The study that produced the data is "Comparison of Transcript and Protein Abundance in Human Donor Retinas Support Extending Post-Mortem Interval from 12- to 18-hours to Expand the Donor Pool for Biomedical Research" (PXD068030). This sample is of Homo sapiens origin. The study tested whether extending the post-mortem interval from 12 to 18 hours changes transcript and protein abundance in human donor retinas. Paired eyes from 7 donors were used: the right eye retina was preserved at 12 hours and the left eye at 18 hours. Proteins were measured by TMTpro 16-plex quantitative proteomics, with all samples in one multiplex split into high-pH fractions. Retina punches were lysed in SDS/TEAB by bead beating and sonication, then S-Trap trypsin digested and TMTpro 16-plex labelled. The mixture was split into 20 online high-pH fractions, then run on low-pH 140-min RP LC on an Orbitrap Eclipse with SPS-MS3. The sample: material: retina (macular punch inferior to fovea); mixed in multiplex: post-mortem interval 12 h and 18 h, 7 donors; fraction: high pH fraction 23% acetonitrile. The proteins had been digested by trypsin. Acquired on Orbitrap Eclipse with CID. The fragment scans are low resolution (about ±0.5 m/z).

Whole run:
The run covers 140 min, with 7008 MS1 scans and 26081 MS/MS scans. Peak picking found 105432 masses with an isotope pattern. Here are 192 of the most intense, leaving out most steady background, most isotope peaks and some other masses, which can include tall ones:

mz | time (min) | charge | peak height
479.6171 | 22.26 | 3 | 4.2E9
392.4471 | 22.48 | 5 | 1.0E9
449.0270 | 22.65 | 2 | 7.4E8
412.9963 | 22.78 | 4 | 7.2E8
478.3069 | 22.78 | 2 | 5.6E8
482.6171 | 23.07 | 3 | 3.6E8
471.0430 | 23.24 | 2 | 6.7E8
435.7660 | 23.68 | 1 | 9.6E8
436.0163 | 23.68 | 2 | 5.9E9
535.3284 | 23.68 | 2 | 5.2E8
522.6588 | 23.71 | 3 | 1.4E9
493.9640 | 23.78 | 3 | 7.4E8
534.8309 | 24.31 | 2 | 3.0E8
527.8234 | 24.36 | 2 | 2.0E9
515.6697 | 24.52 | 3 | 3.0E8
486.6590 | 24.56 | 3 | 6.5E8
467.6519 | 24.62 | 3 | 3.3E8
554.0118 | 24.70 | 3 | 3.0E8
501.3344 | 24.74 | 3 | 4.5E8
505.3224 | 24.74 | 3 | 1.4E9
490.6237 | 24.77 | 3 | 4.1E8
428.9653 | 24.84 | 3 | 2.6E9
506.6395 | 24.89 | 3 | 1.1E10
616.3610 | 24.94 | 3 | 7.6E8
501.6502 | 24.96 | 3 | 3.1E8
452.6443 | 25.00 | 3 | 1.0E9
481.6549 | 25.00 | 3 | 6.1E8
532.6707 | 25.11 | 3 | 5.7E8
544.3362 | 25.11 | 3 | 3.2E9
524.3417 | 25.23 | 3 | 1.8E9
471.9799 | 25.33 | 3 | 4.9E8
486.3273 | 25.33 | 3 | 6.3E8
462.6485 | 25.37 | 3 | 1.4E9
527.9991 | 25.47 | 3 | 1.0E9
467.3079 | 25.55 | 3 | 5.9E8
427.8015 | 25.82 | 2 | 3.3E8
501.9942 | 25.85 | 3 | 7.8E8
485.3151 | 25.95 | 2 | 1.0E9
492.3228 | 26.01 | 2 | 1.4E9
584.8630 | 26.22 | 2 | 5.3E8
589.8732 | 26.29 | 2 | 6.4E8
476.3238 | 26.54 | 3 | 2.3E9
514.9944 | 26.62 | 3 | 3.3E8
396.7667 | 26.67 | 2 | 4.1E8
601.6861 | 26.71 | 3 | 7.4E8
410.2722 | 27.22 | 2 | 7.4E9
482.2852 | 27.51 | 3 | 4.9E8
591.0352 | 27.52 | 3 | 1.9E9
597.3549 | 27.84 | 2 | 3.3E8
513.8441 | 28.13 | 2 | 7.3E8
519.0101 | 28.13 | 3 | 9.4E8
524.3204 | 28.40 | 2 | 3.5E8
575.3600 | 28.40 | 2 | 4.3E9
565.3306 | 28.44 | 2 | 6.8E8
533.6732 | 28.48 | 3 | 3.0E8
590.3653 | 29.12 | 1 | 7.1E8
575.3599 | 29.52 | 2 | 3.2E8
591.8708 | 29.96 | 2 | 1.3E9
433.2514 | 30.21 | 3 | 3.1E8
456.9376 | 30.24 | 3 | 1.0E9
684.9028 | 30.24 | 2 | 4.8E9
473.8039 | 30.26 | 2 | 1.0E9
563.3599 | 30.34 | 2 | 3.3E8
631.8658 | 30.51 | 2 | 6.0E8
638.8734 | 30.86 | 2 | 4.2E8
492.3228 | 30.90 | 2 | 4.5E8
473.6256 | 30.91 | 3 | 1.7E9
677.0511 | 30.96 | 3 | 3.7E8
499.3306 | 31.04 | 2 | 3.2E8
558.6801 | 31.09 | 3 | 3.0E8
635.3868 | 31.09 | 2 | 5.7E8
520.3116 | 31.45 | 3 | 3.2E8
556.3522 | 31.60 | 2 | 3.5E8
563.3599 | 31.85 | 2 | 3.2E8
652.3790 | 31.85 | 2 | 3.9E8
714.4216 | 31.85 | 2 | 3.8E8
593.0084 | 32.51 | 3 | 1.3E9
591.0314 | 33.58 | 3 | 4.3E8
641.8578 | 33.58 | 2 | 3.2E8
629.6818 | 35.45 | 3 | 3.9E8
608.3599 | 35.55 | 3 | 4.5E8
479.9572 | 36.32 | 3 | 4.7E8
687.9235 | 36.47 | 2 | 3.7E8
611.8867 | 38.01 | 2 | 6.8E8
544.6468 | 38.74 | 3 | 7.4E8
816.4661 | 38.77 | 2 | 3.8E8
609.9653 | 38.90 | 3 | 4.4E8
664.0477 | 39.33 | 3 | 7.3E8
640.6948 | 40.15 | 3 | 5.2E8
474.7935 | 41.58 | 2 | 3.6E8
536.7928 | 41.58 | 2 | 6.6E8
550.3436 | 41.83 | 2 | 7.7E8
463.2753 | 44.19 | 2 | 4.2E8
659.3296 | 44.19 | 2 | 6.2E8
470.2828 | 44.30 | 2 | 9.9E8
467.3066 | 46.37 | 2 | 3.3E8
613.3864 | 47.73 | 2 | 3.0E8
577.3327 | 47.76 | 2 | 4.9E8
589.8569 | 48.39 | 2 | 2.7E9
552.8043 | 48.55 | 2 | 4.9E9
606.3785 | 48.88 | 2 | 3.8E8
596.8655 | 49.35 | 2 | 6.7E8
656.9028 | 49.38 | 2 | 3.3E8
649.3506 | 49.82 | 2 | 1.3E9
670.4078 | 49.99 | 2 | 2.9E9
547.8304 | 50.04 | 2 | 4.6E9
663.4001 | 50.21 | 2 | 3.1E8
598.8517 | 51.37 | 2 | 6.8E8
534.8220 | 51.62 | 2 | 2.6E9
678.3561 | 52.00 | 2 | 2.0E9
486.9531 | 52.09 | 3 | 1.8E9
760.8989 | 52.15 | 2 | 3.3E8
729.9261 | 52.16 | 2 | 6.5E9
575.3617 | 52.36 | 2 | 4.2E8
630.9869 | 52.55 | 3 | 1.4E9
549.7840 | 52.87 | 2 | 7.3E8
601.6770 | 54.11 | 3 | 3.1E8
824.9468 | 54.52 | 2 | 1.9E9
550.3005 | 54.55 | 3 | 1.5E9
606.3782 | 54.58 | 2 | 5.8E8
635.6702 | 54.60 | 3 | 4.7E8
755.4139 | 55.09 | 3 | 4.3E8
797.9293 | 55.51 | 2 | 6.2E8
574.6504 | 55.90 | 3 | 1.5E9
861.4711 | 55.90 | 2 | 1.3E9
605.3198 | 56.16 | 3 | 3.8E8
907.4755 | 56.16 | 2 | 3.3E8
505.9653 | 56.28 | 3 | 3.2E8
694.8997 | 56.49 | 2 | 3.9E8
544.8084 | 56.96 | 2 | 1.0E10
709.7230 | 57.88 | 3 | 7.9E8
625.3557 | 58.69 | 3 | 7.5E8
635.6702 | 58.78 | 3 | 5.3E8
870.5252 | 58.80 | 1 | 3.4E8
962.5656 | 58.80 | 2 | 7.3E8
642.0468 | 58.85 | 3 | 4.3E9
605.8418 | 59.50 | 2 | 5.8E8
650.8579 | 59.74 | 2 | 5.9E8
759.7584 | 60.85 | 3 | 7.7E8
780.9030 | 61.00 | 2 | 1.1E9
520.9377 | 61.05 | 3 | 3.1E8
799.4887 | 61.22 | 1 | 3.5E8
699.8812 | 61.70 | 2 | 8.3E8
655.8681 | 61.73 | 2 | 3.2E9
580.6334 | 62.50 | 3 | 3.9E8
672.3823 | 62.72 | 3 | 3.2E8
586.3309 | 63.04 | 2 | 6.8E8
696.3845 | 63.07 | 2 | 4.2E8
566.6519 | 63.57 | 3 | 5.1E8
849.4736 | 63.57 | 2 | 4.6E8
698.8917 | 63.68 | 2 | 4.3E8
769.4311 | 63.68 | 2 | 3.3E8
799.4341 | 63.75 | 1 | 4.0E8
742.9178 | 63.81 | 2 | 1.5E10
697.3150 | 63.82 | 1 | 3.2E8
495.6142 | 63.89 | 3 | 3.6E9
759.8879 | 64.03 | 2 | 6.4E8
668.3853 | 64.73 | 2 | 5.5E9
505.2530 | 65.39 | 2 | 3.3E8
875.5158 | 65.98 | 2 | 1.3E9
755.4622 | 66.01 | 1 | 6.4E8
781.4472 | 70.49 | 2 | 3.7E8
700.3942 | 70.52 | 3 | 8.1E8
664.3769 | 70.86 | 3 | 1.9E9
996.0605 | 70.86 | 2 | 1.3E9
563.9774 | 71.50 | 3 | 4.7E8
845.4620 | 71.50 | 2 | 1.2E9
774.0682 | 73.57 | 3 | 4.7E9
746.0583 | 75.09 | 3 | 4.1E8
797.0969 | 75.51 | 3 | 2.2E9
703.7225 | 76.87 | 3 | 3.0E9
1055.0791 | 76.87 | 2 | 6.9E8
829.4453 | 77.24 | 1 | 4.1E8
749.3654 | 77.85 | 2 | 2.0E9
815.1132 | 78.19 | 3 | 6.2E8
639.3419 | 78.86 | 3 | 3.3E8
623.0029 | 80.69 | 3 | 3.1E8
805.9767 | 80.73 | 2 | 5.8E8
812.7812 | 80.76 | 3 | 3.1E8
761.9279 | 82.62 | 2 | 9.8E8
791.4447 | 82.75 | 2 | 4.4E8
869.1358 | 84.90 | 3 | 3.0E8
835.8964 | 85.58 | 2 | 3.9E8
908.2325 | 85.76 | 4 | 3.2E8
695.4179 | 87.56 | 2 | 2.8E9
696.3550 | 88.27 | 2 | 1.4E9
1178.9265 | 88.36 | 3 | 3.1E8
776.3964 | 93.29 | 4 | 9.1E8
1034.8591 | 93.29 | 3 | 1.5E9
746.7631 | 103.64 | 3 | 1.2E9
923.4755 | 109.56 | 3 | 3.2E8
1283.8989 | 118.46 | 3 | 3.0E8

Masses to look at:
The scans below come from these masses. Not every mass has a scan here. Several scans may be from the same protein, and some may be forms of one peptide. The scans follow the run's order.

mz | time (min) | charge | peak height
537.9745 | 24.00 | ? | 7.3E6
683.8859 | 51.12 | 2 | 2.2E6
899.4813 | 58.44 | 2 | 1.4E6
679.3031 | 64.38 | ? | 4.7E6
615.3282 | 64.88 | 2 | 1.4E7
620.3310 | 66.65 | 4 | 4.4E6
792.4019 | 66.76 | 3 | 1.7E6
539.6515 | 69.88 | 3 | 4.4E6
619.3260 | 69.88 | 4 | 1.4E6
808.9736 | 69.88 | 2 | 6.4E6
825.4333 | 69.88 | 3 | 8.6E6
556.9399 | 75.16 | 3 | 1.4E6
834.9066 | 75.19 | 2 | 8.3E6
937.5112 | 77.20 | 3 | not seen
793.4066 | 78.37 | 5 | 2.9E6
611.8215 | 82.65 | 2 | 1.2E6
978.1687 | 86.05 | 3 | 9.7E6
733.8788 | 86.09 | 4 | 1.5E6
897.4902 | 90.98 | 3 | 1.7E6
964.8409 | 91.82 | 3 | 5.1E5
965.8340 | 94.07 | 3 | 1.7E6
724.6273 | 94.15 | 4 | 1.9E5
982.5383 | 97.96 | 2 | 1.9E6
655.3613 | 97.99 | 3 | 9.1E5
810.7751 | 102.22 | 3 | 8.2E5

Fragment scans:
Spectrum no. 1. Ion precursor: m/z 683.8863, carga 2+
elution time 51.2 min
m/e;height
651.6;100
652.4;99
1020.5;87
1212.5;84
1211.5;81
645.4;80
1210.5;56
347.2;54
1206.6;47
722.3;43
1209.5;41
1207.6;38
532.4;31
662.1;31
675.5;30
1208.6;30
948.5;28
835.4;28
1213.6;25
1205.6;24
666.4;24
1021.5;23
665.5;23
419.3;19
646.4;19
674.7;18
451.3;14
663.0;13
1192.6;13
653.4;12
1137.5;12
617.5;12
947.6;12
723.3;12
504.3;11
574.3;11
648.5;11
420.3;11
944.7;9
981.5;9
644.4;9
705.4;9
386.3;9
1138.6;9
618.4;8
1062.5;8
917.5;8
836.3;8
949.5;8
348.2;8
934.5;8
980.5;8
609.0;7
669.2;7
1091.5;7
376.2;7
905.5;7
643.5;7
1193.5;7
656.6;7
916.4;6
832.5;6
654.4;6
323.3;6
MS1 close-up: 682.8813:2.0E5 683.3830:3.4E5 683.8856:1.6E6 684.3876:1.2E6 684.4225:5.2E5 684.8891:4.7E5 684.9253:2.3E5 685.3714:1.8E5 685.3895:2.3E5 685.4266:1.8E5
Rank 1: (+304.21)-NILPYDATR [high]
From: Tyrosine-protein phosphatase non-receptor type 13 (PTPN13, Q12923) (or a close relative)
Annotation: y(3)+ (347.2), y(6)+ (722.3), y(7)+ (835.4), y(8)+ (948.5), b(1)+ (419.3), b(2)+ (532.4), b(3)+ (645.4), b(5)+ (905.5), b(6)+ (1020.5), b(7)+ (1091.5), b(8)+ (1192.6), y(6)-NH3+ (705.4), a(2)+ (504.3), a(3)+ (617.5), p-H2O++ (674.7), b(3)+ M+1 (646.4), y(6)+ M+1 (723.3), y(7)+ M+1 (836.3), y(8)+ M+1 (949.5), b(6)+ M+1 (1021.5), b(8)+ M+1 (1193.5)

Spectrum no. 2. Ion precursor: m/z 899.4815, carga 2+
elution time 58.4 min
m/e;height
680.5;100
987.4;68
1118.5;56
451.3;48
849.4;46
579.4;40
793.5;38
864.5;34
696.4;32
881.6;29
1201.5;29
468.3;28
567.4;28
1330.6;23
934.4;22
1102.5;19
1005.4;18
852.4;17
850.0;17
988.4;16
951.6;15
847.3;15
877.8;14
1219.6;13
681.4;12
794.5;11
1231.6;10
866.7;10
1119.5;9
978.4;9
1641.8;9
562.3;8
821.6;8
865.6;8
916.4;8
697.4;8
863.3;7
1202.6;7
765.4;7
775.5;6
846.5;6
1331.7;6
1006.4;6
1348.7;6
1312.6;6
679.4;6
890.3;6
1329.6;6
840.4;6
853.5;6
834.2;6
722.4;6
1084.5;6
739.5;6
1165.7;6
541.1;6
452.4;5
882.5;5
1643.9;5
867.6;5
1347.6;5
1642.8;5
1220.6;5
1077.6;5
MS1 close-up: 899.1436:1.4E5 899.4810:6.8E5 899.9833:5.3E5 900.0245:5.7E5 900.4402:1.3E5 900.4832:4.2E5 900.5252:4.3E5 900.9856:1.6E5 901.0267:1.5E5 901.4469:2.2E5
Rank 1: (+304.21)-YVEC(+47.98)SALTQK(+304.21) [fairly high]
From: Cell division control protein 42 homolog (CDC42, P60953) (or a close relative)
Annotation: y(1)+ (451.3), y(2)+ (579.4), y(3)+ (680.5), y(4)+ (793.5), y(5)+ (864.5), y(6)+ (951.6), y(7)+ (1102.5), y(8)+ (1231.6), y(9)+ (1330.6), b(1)+ (468.3), b(2)+ (567.4), b(3)+ (696.4), b(4)+ (847.3), b(5)+ (934.4), b(6)+ (1005.4), b(7)+ (1118.5), b(8)+ (1219.6), b(9)+ (1347.6), y(2)-NH3+ (562.3), y(4)-H2O+ (775.5), y(5)-H2O+ (846.5), y(7)-H2O+ (1084.5), y(9)-H2O+ (1312.6), b(5)-H2O+ (916.4), b(6)-H2O+ (987.4), b(8)-H2O+ (1201.5), b(9)-H2O+ (1329.6), y(1)+ M+1 (452.4), y(3)+ M+1 (681.4), b(3)+ M+1 (697.4), y(4)+ M+1 (794.5), y(5)+ M+1 (865.6), b(6)-H2O+ M+1 (988.4), b(6)+ M+1 (1006.4), b(7)+ M+1 (1119.5), b(8)-H2O+ M+1 (1202.6), b(8)+ M+1 (1220.6), y(9)+ M+1 (1331.7)

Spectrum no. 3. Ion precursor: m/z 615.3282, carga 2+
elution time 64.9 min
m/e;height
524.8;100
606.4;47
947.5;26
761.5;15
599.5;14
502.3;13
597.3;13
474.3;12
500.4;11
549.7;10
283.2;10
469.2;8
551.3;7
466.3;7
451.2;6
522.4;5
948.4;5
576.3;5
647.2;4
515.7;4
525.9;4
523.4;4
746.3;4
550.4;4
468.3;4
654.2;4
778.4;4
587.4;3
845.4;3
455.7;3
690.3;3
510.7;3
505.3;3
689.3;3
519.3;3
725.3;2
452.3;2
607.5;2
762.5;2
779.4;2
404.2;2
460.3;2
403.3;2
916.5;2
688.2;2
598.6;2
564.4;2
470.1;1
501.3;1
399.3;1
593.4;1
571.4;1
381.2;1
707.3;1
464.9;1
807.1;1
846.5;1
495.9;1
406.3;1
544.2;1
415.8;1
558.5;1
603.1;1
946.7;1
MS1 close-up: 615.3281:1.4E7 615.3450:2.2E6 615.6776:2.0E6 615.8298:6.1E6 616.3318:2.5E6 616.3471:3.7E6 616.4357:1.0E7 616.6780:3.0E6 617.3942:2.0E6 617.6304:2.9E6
Rank 1: (+304.21)-TVAGGAWTY [high]
From: Large ribosomal subunit protein eL43 (RPL37A, P61513)
Annotation: y(2)+ (283.2), y(3)+ (469.2), y(5)+ (597.3), y(6)+ (654.2), y(7)+ (725.3), b(2)+ (505.3), b(3)+ (576.3), b(5)+ (690.3), b(6)+ (761.5), b(7)+ (947.5), y(3)-H2O+ (451.2), p-H2O++ (606.4), y(3)-H2O+ M+1 (452.3), y(3)+ M+1 (470.1), b(6)+ M+1 (762.5), b(7)+ M+1 (948.4)

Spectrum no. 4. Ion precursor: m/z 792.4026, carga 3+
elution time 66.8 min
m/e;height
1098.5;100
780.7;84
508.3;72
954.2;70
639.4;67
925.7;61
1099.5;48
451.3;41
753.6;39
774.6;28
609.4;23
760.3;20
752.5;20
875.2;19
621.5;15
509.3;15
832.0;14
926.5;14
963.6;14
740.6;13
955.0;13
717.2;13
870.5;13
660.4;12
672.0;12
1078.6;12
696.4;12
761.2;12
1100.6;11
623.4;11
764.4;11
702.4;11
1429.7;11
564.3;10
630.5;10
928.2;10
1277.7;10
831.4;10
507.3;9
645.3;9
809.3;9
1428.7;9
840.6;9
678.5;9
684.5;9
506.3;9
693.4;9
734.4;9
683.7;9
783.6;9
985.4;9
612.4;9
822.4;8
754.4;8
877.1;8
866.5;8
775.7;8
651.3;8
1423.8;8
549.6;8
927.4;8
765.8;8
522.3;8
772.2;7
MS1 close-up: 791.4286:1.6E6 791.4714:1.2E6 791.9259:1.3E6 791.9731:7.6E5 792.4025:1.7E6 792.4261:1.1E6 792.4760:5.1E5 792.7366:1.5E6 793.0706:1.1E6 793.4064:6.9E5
Rank 1: (+304.21)-SYGEEDIPFYSSSTGK(+304.21) [high]
From: Histone-lysine N-methyltransferase 2A (KMT2A, Q03164)
Annotation: y(1)+ (451.3), y(2)+ (508.3), y(3)+ (609.4), y(4)+ (696.4), y(5)+ (783.6), y(6)+ (870.5), y(9)+ (1277.7), y(9)++ (639.4), b(3)+ (612.4), b(6)+ (985.4), b(7)+ (1098.5), b(9)++ (672.0), b(12)++ (840.6), b(12)-H2O++ (831.4), b(14)-H2O++ (925.7), b(15)-H2O++ (954.2), y(11)++ or b(10)++ (753.6), y(2)+ M+1 (509.3), b(7)+ M+1 (1099.5)

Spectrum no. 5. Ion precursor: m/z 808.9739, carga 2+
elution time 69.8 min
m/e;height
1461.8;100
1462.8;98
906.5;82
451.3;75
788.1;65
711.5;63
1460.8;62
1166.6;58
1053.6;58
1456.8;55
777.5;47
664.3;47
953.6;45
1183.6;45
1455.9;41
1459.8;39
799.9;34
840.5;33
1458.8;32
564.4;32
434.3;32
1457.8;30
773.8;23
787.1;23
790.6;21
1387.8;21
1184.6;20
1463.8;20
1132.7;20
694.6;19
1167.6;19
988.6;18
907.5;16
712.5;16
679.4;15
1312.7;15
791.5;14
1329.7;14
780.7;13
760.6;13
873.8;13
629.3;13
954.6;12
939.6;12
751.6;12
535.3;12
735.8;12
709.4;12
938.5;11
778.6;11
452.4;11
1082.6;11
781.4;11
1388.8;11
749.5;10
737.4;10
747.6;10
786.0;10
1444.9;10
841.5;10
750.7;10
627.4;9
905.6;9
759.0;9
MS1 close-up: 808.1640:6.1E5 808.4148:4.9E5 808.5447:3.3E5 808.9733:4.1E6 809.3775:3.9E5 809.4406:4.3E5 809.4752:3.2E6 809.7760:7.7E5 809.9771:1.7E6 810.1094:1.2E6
Rank 1: (+304.21)-ETELEFLK(+304.21) [high]
From: Tyrosine-protein phosphatase non-receptor type 13 (PTPN13, Q12923)
Annotation: y(1)+ (451.3), y(2)+ (564.4), y(3)+ (711.5), y(4)+ (840.5), y(5)+ (953.6), y(6)+ (1082.6), y(7)+ (1183.6), b(1)+ (434.3), b(2)+ (535.3), b(3)+ (664.3), b(4)+ (777.5), b(5)+ (906.5), b(6)+ (1053.6), b(7)+ (1166.6), a(4)+ (749.5), p-H2O++ (799.9), y(1)+ M+1 (452.4), y(3)+ M+1 (712.5), b(4)+ M+1 (778.6), y(4)+ M+1 (841.5), b(5)+ M+1 (907.5), y(5)+ M+1 (954.6), b(7)+ M+1 (1167.6), y(7)+ M+1 (1184.6)

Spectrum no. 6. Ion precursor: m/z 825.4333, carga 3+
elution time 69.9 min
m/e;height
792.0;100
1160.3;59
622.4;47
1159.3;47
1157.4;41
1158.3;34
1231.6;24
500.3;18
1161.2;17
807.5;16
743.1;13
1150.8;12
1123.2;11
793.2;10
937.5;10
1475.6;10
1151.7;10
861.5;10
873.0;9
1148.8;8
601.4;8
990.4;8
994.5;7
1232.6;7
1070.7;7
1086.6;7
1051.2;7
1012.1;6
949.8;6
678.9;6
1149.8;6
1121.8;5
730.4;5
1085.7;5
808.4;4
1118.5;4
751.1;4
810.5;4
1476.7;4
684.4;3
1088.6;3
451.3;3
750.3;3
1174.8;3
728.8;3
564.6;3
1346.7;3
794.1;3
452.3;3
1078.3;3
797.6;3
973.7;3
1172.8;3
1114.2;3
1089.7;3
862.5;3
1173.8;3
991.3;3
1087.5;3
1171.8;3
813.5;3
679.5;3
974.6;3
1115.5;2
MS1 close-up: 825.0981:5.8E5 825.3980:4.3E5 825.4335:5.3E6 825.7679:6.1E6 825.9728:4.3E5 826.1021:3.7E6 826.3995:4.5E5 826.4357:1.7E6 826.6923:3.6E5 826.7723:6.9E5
Rank 1: (+304.21)-FK(+304.21)DEDLQEMENLAQR [high]
From: MAGUK p55 subfamily member 4 (MPP4, Q96JB8)
Annotation: y(5)+ (601.4), y(6)+ (730.4), y(7)+ (861.5), y(8)+ (990.4), y(9)+ (1118.5), y(10)+ (1231.6), y(11)+ (1346.7), y(12)+ (1475.6), y(14)++ (1012.1), b(3)++ (500.3), b(5)++ (622.4), b(6)++ (678.9), b(7)++ (743.1), b(8)++ (807.5), b(9)++ (873.0), b(10)++ (937.5), b(11)++ (994.5), b(12)++ (1051.2), b(13)++ (1086.6), b(14)++ (1150.8), y(7)+ M+1 (862.5), y(8)+ M+1 (991.3), y(10)+ M+1 (1232.6), y(12)+ M+1 (1476.7)

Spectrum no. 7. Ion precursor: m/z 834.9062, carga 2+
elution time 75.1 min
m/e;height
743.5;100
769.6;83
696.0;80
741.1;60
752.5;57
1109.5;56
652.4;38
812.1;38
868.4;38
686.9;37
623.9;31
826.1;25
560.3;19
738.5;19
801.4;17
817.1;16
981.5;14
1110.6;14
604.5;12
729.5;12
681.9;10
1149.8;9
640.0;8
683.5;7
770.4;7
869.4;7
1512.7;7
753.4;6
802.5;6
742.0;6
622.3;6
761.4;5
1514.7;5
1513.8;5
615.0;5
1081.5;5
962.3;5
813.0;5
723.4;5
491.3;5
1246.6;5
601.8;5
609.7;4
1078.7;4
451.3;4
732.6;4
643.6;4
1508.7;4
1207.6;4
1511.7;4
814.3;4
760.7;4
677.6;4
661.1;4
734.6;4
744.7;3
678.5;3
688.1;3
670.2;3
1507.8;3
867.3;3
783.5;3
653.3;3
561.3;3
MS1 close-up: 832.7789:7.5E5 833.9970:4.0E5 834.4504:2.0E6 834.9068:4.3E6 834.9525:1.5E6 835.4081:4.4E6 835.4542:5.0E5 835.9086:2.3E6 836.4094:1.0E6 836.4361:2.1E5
Rank 1: (+304.21)-GEMMDLQHGSLF [high]
From: L-lactate dehydrogenase B chain (LDHB, P07195) (or a close relative)
Annotation: y(5)+ (560.3), y(7)+ (801.4), b(2)+ (491.3), b(3)+ (622.3), b(5)+ (868.4), b(6)+ (981.5), b(7)+ (1109.5), b(8)+ (1246.6), b(8)++ (623.9), b(9)++ (652.4), b(10)++ (696.0), b(11)++ (752.5), b(3)-H2O+ (604.5), a(7)+ (1081.5), p-H2O++ (826.1), y(5)+ M+1 (561.3), y(7)+ M+1 (802.5), b(5)+ M+1 (869.4), b(7)+ M+1 (1110.6)

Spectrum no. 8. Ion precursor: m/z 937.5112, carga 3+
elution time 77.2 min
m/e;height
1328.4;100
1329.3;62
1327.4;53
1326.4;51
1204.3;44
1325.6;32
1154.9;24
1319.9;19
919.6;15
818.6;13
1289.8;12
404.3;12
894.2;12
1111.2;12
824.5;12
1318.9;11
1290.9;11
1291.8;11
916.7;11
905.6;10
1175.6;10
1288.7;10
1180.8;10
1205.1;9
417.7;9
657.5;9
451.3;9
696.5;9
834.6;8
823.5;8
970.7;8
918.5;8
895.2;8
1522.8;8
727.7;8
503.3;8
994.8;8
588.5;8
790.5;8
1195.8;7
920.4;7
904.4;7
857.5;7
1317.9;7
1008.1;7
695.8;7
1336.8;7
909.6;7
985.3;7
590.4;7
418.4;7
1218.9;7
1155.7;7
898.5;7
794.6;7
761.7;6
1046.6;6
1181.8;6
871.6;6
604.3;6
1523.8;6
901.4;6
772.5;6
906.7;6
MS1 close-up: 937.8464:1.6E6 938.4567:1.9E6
Rank 1: (+304.21)-VVSSLQQEIWEEEDLNRK(+304.21) [high]
From: Nestin (NES, P48681)
Annotation: y(1)+ (451.3), y(4)+ (834.6), y(4)++ (417.7), y(7)++ (604.3), y(8)+ (1336.8), y(9)+ (1522.8), y(10)++ (818.6), y(15)++ (1111.2), y(16)++ (1154.9), y(17)++ (1204.3), b(1)+ (404.3), b(2)+ (503.3), b(5)+ (790.5), b(6)+ (918.5), b(7)+ (1046.6), b(8)+ (1175.6), b(9)+ (1288.7), b(17)++ (1180.8), b(5)-H2O+ (772.5), y(9)+ M+1 (1523.8)

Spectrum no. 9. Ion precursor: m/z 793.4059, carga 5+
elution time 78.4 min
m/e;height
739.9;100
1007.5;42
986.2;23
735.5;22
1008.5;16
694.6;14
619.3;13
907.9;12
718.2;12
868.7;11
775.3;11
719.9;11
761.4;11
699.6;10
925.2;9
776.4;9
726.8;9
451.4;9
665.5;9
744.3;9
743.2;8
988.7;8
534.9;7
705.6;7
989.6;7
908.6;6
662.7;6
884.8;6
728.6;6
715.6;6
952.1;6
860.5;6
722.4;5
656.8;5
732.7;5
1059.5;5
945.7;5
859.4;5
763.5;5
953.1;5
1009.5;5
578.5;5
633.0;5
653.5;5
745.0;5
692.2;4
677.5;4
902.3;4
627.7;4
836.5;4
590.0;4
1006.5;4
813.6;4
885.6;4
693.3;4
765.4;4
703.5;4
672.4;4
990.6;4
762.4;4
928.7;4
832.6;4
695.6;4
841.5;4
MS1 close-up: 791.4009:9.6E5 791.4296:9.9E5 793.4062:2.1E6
Rank 1: none found

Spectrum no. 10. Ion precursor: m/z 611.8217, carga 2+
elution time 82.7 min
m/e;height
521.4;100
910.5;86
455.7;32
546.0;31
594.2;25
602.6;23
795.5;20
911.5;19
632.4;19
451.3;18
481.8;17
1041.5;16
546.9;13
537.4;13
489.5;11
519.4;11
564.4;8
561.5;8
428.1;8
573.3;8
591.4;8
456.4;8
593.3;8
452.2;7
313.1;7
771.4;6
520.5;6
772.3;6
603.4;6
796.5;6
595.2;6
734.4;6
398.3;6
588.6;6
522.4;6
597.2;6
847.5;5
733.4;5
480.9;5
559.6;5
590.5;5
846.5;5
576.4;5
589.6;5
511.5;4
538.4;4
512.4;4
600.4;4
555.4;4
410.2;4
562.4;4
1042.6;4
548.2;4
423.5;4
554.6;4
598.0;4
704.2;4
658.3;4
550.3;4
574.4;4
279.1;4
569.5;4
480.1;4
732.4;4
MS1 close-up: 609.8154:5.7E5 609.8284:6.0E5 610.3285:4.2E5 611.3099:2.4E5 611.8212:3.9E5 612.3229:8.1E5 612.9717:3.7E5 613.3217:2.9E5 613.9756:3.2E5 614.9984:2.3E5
Rank 1: (+304.21)-TILYDMY [high]
From: Protein O-GlcNAcase (OGA, O60502)
Annotation: y(2)+ (313.1), y(3)+ (428.1), y(5)+ (704.2), b(2)+ (519.4), b(3)+ (632.4), b(4)+ (795.5), b(5)+ (910.5), b(6)+ (1041.5), y(3)-H2O+ (410.2), y(4)-H2O+ (573.3), p-H2O++ (602.6), y(4)-H2O+ M+1 (574.4), b(4)+ M+1 (796.5), b(5)+ M+1 (911.5), b(6)+ M+1 (1042.6)

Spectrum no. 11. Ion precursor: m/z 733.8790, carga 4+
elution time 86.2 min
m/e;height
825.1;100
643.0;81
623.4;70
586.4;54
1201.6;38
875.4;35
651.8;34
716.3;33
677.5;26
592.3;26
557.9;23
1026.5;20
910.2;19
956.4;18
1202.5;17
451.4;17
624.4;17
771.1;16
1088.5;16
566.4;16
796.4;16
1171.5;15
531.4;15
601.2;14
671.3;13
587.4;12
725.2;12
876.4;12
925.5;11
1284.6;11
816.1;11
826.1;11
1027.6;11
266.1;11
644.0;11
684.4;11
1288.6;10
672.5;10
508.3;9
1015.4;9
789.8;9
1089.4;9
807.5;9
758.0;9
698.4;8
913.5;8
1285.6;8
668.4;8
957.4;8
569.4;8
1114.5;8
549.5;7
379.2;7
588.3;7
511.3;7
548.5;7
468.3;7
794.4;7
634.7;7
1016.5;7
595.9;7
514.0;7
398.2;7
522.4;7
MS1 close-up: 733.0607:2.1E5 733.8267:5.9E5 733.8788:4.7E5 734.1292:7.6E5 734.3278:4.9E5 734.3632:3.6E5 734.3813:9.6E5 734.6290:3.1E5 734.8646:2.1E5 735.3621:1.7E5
Rank 1: (+304.21)-EMYDDGVGLPFQSQPDLIGDK(+304.21) [fairly high]
From: Protein O-GlcNAcase (OGA, O60502)
Annotation: y(1)+ (451.4), y(2)+ (566.4), y(3)+ (623.4), y(7)++ (531.4), y(12)++ (825.1), y(14)++ (910.2), b(6)+ (1015.4), b(7)+ (1114.5), b(8)+ (1171.5), b(8)++ (586.4), b(9)+ (1284.6), b(9)++ (643.0), y(12)-H2O++ (816.1), y(3)+ M+1 (624.4), b(6)+ M+1 (1016.5), b(9)+ M+1 (1285.6)

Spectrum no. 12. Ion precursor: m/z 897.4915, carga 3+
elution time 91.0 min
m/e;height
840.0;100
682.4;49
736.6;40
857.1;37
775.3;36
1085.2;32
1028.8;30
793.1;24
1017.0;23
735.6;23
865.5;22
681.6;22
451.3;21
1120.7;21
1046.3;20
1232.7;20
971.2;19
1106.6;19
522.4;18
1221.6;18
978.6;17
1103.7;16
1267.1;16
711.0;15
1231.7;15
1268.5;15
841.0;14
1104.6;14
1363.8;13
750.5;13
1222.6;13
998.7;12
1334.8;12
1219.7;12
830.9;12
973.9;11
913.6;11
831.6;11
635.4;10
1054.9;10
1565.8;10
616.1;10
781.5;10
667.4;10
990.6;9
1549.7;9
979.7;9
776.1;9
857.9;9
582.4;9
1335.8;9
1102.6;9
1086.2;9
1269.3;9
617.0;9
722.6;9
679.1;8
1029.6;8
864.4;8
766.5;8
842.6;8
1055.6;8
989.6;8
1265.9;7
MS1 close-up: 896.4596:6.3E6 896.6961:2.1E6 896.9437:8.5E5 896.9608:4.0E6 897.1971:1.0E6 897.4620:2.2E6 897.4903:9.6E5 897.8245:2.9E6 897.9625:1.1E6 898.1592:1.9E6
Rank 1: (+304.21)-AMEVEIEDLHLQIDDIAK(+304.21) [high]
From: Unconventional myosin-XVIIIa (MYO18A, Q92614)
Annotation: y(1)+ (451.3), y(2)+ (522.4), y(3)+ (635.4), y(4)+ (750.5), y(5)+ (865.5), y(6)+ (978.6), y(8)+ (1219.7), y(9)++ (679.1), y(10)++ (735.6), b(5)+ (864.4), b(8)+ (1221.6), b(9)+ (1334.8), b(10)++ (736.6), b(12)++ (857.1), b(13)++ (913.6), b(14)++ (971.2), b(15)++ (1028.8), b(16)++ (1085.2), b(17)++ (1120.7), y(17)-H2O+++ (766.5), y(11)++ or b(11)++ (793.1), y(7)+ or b(7)+ (1106.6), y(6)+ M+1 (979.7), b(8)+ M+1 (1222.6), b(9)+ M+1 (1335.8)

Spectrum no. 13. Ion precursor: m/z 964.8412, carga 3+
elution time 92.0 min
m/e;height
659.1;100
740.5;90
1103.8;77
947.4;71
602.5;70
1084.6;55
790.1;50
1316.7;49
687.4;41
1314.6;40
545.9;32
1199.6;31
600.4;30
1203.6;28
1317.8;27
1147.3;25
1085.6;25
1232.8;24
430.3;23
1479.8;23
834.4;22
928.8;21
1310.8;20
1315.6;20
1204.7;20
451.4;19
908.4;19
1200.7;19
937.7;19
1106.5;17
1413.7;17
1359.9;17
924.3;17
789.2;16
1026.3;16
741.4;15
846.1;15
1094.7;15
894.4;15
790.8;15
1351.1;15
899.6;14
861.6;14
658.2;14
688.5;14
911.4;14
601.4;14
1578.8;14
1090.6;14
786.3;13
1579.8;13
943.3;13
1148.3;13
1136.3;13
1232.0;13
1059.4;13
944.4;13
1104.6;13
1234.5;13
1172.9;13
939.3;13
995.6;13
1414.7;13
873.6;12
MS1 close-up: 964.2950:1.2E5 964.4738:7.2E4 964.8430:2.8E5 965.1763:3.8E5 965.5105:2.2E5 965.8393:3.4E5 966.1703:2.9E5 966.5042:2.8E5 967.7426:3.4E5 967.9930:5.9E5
Rank 1: (+304.21)-QEVEATAGLLYVDDPNWSGIGVVR [high]
From: Pyridoxal-dependent decarboxylase domain-containing protein 1 (PDXDC1, Q6P996)
Annotation: y(4)+ (430.3), y(6)+ (600.4), y(7)+ (687.4), y(8)+ (873.6), y(10)+ (1084.6), y(11)+ (1199.6), y(12)+ (1314.6), y(13)+ (1413.7), y(14)++ (789.2), b(5)+ (861.6), b(8)+ (1090.6), b(8)++ (545.9), b(9)+ (1203.6), b(9)++ (602.5), b(10)+ (1316.7), b(10)++ (659.1), b(11)+ (1479.8), b(11)++ (740.5), b(12)+ (1578.8), b(12)++ (790.1), b(17)++ (1103.8), b(18)++ (1147.3), b(20)++ (1232.0), b(23)++ (1359.9), b(17)-H2O++ (1094.7), y(6)+ M+1 (601.4), y(7)+ M+1 (688.5), y(10)+ M+1 (1085.6), y(11)+ M+1 (1200.7), b(9)+ M+1 (1204.7), y(12)+ M+1 (1315.6), b(10)+ M+1 (1317.8), y(13)+ M+1 (1414.7), b(12)+ M+1 (1579.8)

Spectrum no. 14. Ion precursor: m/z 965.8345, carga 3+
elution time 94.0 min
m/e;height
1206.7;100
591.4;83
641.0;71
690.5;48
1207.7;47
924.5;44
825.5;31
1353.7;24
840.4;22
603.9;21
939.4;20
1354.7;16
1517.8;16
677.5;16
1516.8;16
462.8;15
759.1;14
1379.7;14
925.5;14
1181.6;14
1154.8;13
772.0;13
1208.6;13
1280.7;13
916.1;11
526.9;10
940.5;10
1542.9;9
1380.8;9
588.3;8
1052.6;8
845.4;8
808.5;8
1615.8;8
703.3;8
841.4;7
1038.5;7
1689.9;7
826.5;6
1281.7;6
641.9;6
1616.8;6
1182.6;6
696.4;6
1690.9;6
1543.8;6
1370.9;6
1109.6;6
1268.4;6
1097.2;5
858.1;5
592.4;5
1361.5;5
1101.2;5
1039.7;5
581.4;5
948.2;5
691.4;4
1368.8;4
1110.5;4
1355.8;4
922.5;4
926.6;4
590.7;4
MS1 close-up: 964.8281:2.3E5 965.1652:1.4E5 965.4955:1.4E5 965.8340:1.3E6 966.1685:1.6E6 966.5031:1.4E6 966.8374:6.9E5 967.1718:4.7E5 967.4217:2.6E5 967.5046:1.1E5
Rank 1: (+304.21)-LYDEVQEVVYFPAVVHDNLGER [high]
From: Secernin-3 (SCRN3, Q0VDG4)
Annotation: y(5)+ (588.3), y(6)+ (703.3), y(7)+ (840.4), y(8)+ (939.4), y(9)+ (1038.5), y(10)+ (1109.6), y(11)+ (1206.7), y(11)++ (603.9), y(12)+ (1353.7), y(12)++ (677.5), y(13)+ (1516.8), y(13)++ (759.1), y(14)+ (1615.8), y(14)++ (808.5), y(15)++ (858.1), b(2)+ (581.4), b(3)+ (696.4), b(4)+ (825.5), b(5)+ (924.5), b(5)++ (462.8), b(6)+ (1052.6), b(6)++ (526.9), b(7)+ (1181.6), b(7)++ (591.4), b(8)+ (1280.7), b(8)++ (641.0), b(9)+ (1379.7), b(9)++ (690.5), b(10)+ (1542.9), b(11)+ (1689.9), b(11)++ (845.4), b(16)++ (1097.2), b(17)++ (1154.8), b(19)++ (1268.4), b(21)++ (1361.5), b(4)+ M+1 (826.5), y(7)+ M+1 (841.4), b(5)+ M+1 (925.5), y(8)+ M+1 (940.5), y(9)+ M+1 (1039.7), y(10)+ M+1 (1110.5), b(7)+ M+1 (1182.6), y(11)+ M+1 (1207.7), b(8)+ M+1 (1281.7), y(12)+ M+1 (1354.7), b(9)+ M+1 (1380.8), y(13)+ M+1 (1517.8), b(10)+ M+1 (1543.8), y(14)+ M+1 (1616.8), b(11)+ M+1 (1690.9)

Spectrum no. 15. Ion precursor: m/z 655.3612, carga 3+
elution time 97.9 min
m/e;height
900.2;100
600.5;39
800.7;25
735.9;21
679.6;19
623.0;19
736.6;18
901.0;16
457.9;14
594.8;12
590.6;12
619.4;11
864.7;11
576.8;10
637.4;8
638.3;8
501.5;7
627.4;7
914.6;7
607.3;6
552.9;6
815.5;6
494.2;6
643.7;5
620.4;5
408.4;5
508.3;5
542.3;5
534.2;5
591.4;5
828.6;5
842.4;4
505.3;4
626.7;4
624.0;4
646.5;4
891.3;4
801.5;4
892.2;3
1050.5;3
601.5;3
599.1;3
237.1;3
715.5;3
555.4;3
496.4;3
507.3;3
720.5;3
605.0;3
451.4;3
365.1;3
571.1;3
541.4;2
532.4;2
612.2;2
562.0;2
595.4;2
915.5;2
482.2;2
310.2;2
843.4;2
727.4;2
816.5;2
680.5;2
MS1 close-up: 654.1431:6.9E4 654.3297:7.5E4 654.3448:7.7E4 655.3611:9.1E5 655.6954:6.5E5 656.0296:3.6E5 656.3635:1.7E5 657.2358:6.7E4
Rank 1: (+304.21)-NLSPVVSNELLEQAF [fairly high]
From: Paraspeckle component 1 (PSPC1, Q8WXF1)
Annotation: y(2)+ (237.1), y(3)+ (365.1), y(4)+ (494.2), y(5)+ (607.3), y(6)+ (720.5), y(9)+ (1050.5), b(2)+ (532.4), b(3)+ (619.4), b(5)+ (815.5), b(6)+ (914.6), b(6)++ (457.9), b(9)++ (623.0), b(10)++ (679.6), b(11)++ (735.9), b(12)++ (800.7), b(13)++ (864.7), b(14)++ (900.2), b(3)+ M+1 (620.4), b(5)+ M+1 (816.5), b(6)+ M+1 (915.5)

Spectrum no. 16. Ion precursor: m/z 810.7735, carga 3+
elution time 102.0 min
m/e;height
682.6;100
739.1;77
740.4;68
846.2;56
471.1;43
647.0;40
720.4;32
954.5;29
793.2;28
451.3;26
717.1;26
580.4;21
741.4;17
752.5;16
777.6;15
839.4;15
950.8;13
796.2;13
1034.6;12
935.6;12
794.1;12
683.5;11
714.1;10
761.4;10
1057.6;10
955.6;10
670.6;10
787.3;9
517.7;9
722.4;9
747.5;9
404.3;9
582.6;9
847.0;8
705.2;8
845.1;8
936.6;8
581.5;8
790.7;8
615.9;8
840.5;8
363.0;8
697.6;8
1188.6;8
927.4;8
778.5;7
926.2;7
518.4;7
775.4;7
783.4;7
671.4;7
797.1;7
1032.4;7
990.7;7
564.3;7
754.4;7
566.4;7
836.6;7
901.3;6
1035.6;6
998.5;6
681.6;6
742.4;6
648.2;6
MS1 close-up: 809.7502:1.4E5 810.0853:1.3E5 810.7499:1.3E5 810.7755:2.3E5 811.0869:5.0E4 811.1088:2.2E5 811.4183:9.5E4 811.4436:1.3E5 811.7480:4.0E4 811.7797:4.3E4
Rank 1: (+304.21)-VFVGEVVEEALDVC(+57.02)EK(+304.21) [high]
From: Transcription initiation factor TFIID subunit 11 (TAF11, Q15544)
Annotation: y(1)+ (451.3), y(2)+ (580.4), y(3)+ (740.4), y(4)+ (839.4), y(5)+ (954.5), b(1)+ (404.3), b(5)+ (836.6), b(6)+ (935.6), b(7)+ (1034.6), b(8)++ (582.6), b(9)++ (647.0), b(10)++ (682.6), b(11)++ (739.1), b(13)++ (846.2), b(15)++ (990.7), y(3)-H2O+ (722.4), y(2)+ M+1 (581.5), y(3)+ M+1 (741.4), y(4)+ M+1 (840.5), b(6)+ M+1 (936.6), y(5)+ M+1 (955.6), b(7)+ M+1 (1035.6)

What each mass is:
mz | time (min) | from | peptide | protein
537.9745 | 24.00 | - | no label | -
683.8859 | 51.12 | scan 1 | (+304.21)-NILPYDATR | PTPN13 (or a close relative)
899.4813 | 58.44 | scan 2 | (+304.21)-YVEC(+47.98)SALTQK(+304.21) | CDC42 (or a close relative)
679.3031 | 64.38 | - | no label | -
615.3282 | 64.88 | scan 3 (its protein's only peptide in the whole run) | (+304.21)-TVAGGAWTY | RPL37A (rests on one peptide)
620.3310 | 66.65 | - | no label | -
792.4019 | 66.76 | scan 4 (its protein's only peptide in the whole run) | (+304.21)-SYGEEDIPFYSSSTGK(+304.21) | KMT2A (rests on one peptide)
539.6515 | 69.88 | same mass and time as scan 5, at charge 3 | (+304.21)-ETELEFLK(+304.21) | PTPN13
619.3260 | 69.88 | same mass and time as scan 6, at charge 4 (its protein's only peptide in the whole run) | (+304.21)-FK(+304.21)DEDLQEMENLAQR | MPP4 (rests on one peptide)
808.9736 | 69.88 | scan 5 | (+304.21)-ETELEFLK(+304.21) | PTPN13
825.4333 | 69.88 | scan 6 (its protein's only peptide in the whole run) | (+304.21)-FK(+304.21)DEDLQEMENLAQR | MPP4 (rests on one peptide)
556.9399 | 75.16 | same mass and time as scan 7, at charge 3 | (+304.21)-GEMMDLQHGSLF | LDHB (or a close relative)
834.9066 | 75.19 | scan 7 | (+304.21)-GEMMDLQHGSLF | LDHB (or a close relative)
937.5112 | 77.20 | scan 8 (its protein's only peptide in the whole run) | (+304.21)-VVSSLQQEIWEEEDLNRK(+304.21) | NES (rests on one peptide)
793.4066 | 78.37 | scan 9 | no label | -
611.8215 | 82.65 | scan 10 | (+304.21)-TILYDMY | OGA
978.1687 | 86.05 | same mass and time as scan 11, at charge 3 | (+304.21)-EMYDDGVGLPFQSQPDLIGDK(+304.21) | OGA
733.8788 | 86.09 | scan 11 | (+304.21)-EMYDDGVGLPFQSQPDLIGDK(+304.21) | OGA
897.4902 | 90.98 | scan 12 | (+304.21)-AMEVEIEDLHLQIDDIAK(+304.21) | MYO18A
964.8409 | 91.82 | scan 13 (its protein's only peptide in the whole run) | (+304.21)-QEVEATAGLLYVDDPNWSGIGVVR | PDXDC1 (rests on one peptide)
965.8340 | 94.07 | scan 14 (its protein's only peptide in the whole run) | (+304.21)-LYDEVQEVVYFPAVVHDNLGER | SCRN3 (rests on one peptide)
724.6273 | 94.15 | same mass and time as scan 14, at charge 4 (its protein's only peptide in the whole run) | (+304.21)-LYDEVQEVVYFPAVVHDNLGER | SCRN3 (rests on one peptide)
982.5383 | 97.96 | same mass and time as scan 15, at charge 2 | (+304.21)-NLSPVVSNELLEQAF | PSPC1
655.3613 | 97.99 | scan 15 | (+304.21)-NLSPVVSNELLEQAF | PSPC1
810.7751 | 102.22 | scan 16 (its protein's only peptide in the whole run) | (+304.21)-VFVGEVVEEALDVC(+57.02)EK(+304.21) | TAF11 (rests on one peptide)

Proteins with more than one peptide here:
- Scans 1 and 5: 2 peptides of Tyrosine-protein phosphatase non-receptor type 13 (PTPN13, Q12923). These scans cover residues 761-768 and 2245-2253 of its 2485 residues. 1 of the peptides could also come from a close relative.
- Scans 10 and 11: 2 peptides of Protein O-GlcNAcase (OGA, O60502). These scans cover residues 635-641 and 734-754 of its 916 residues.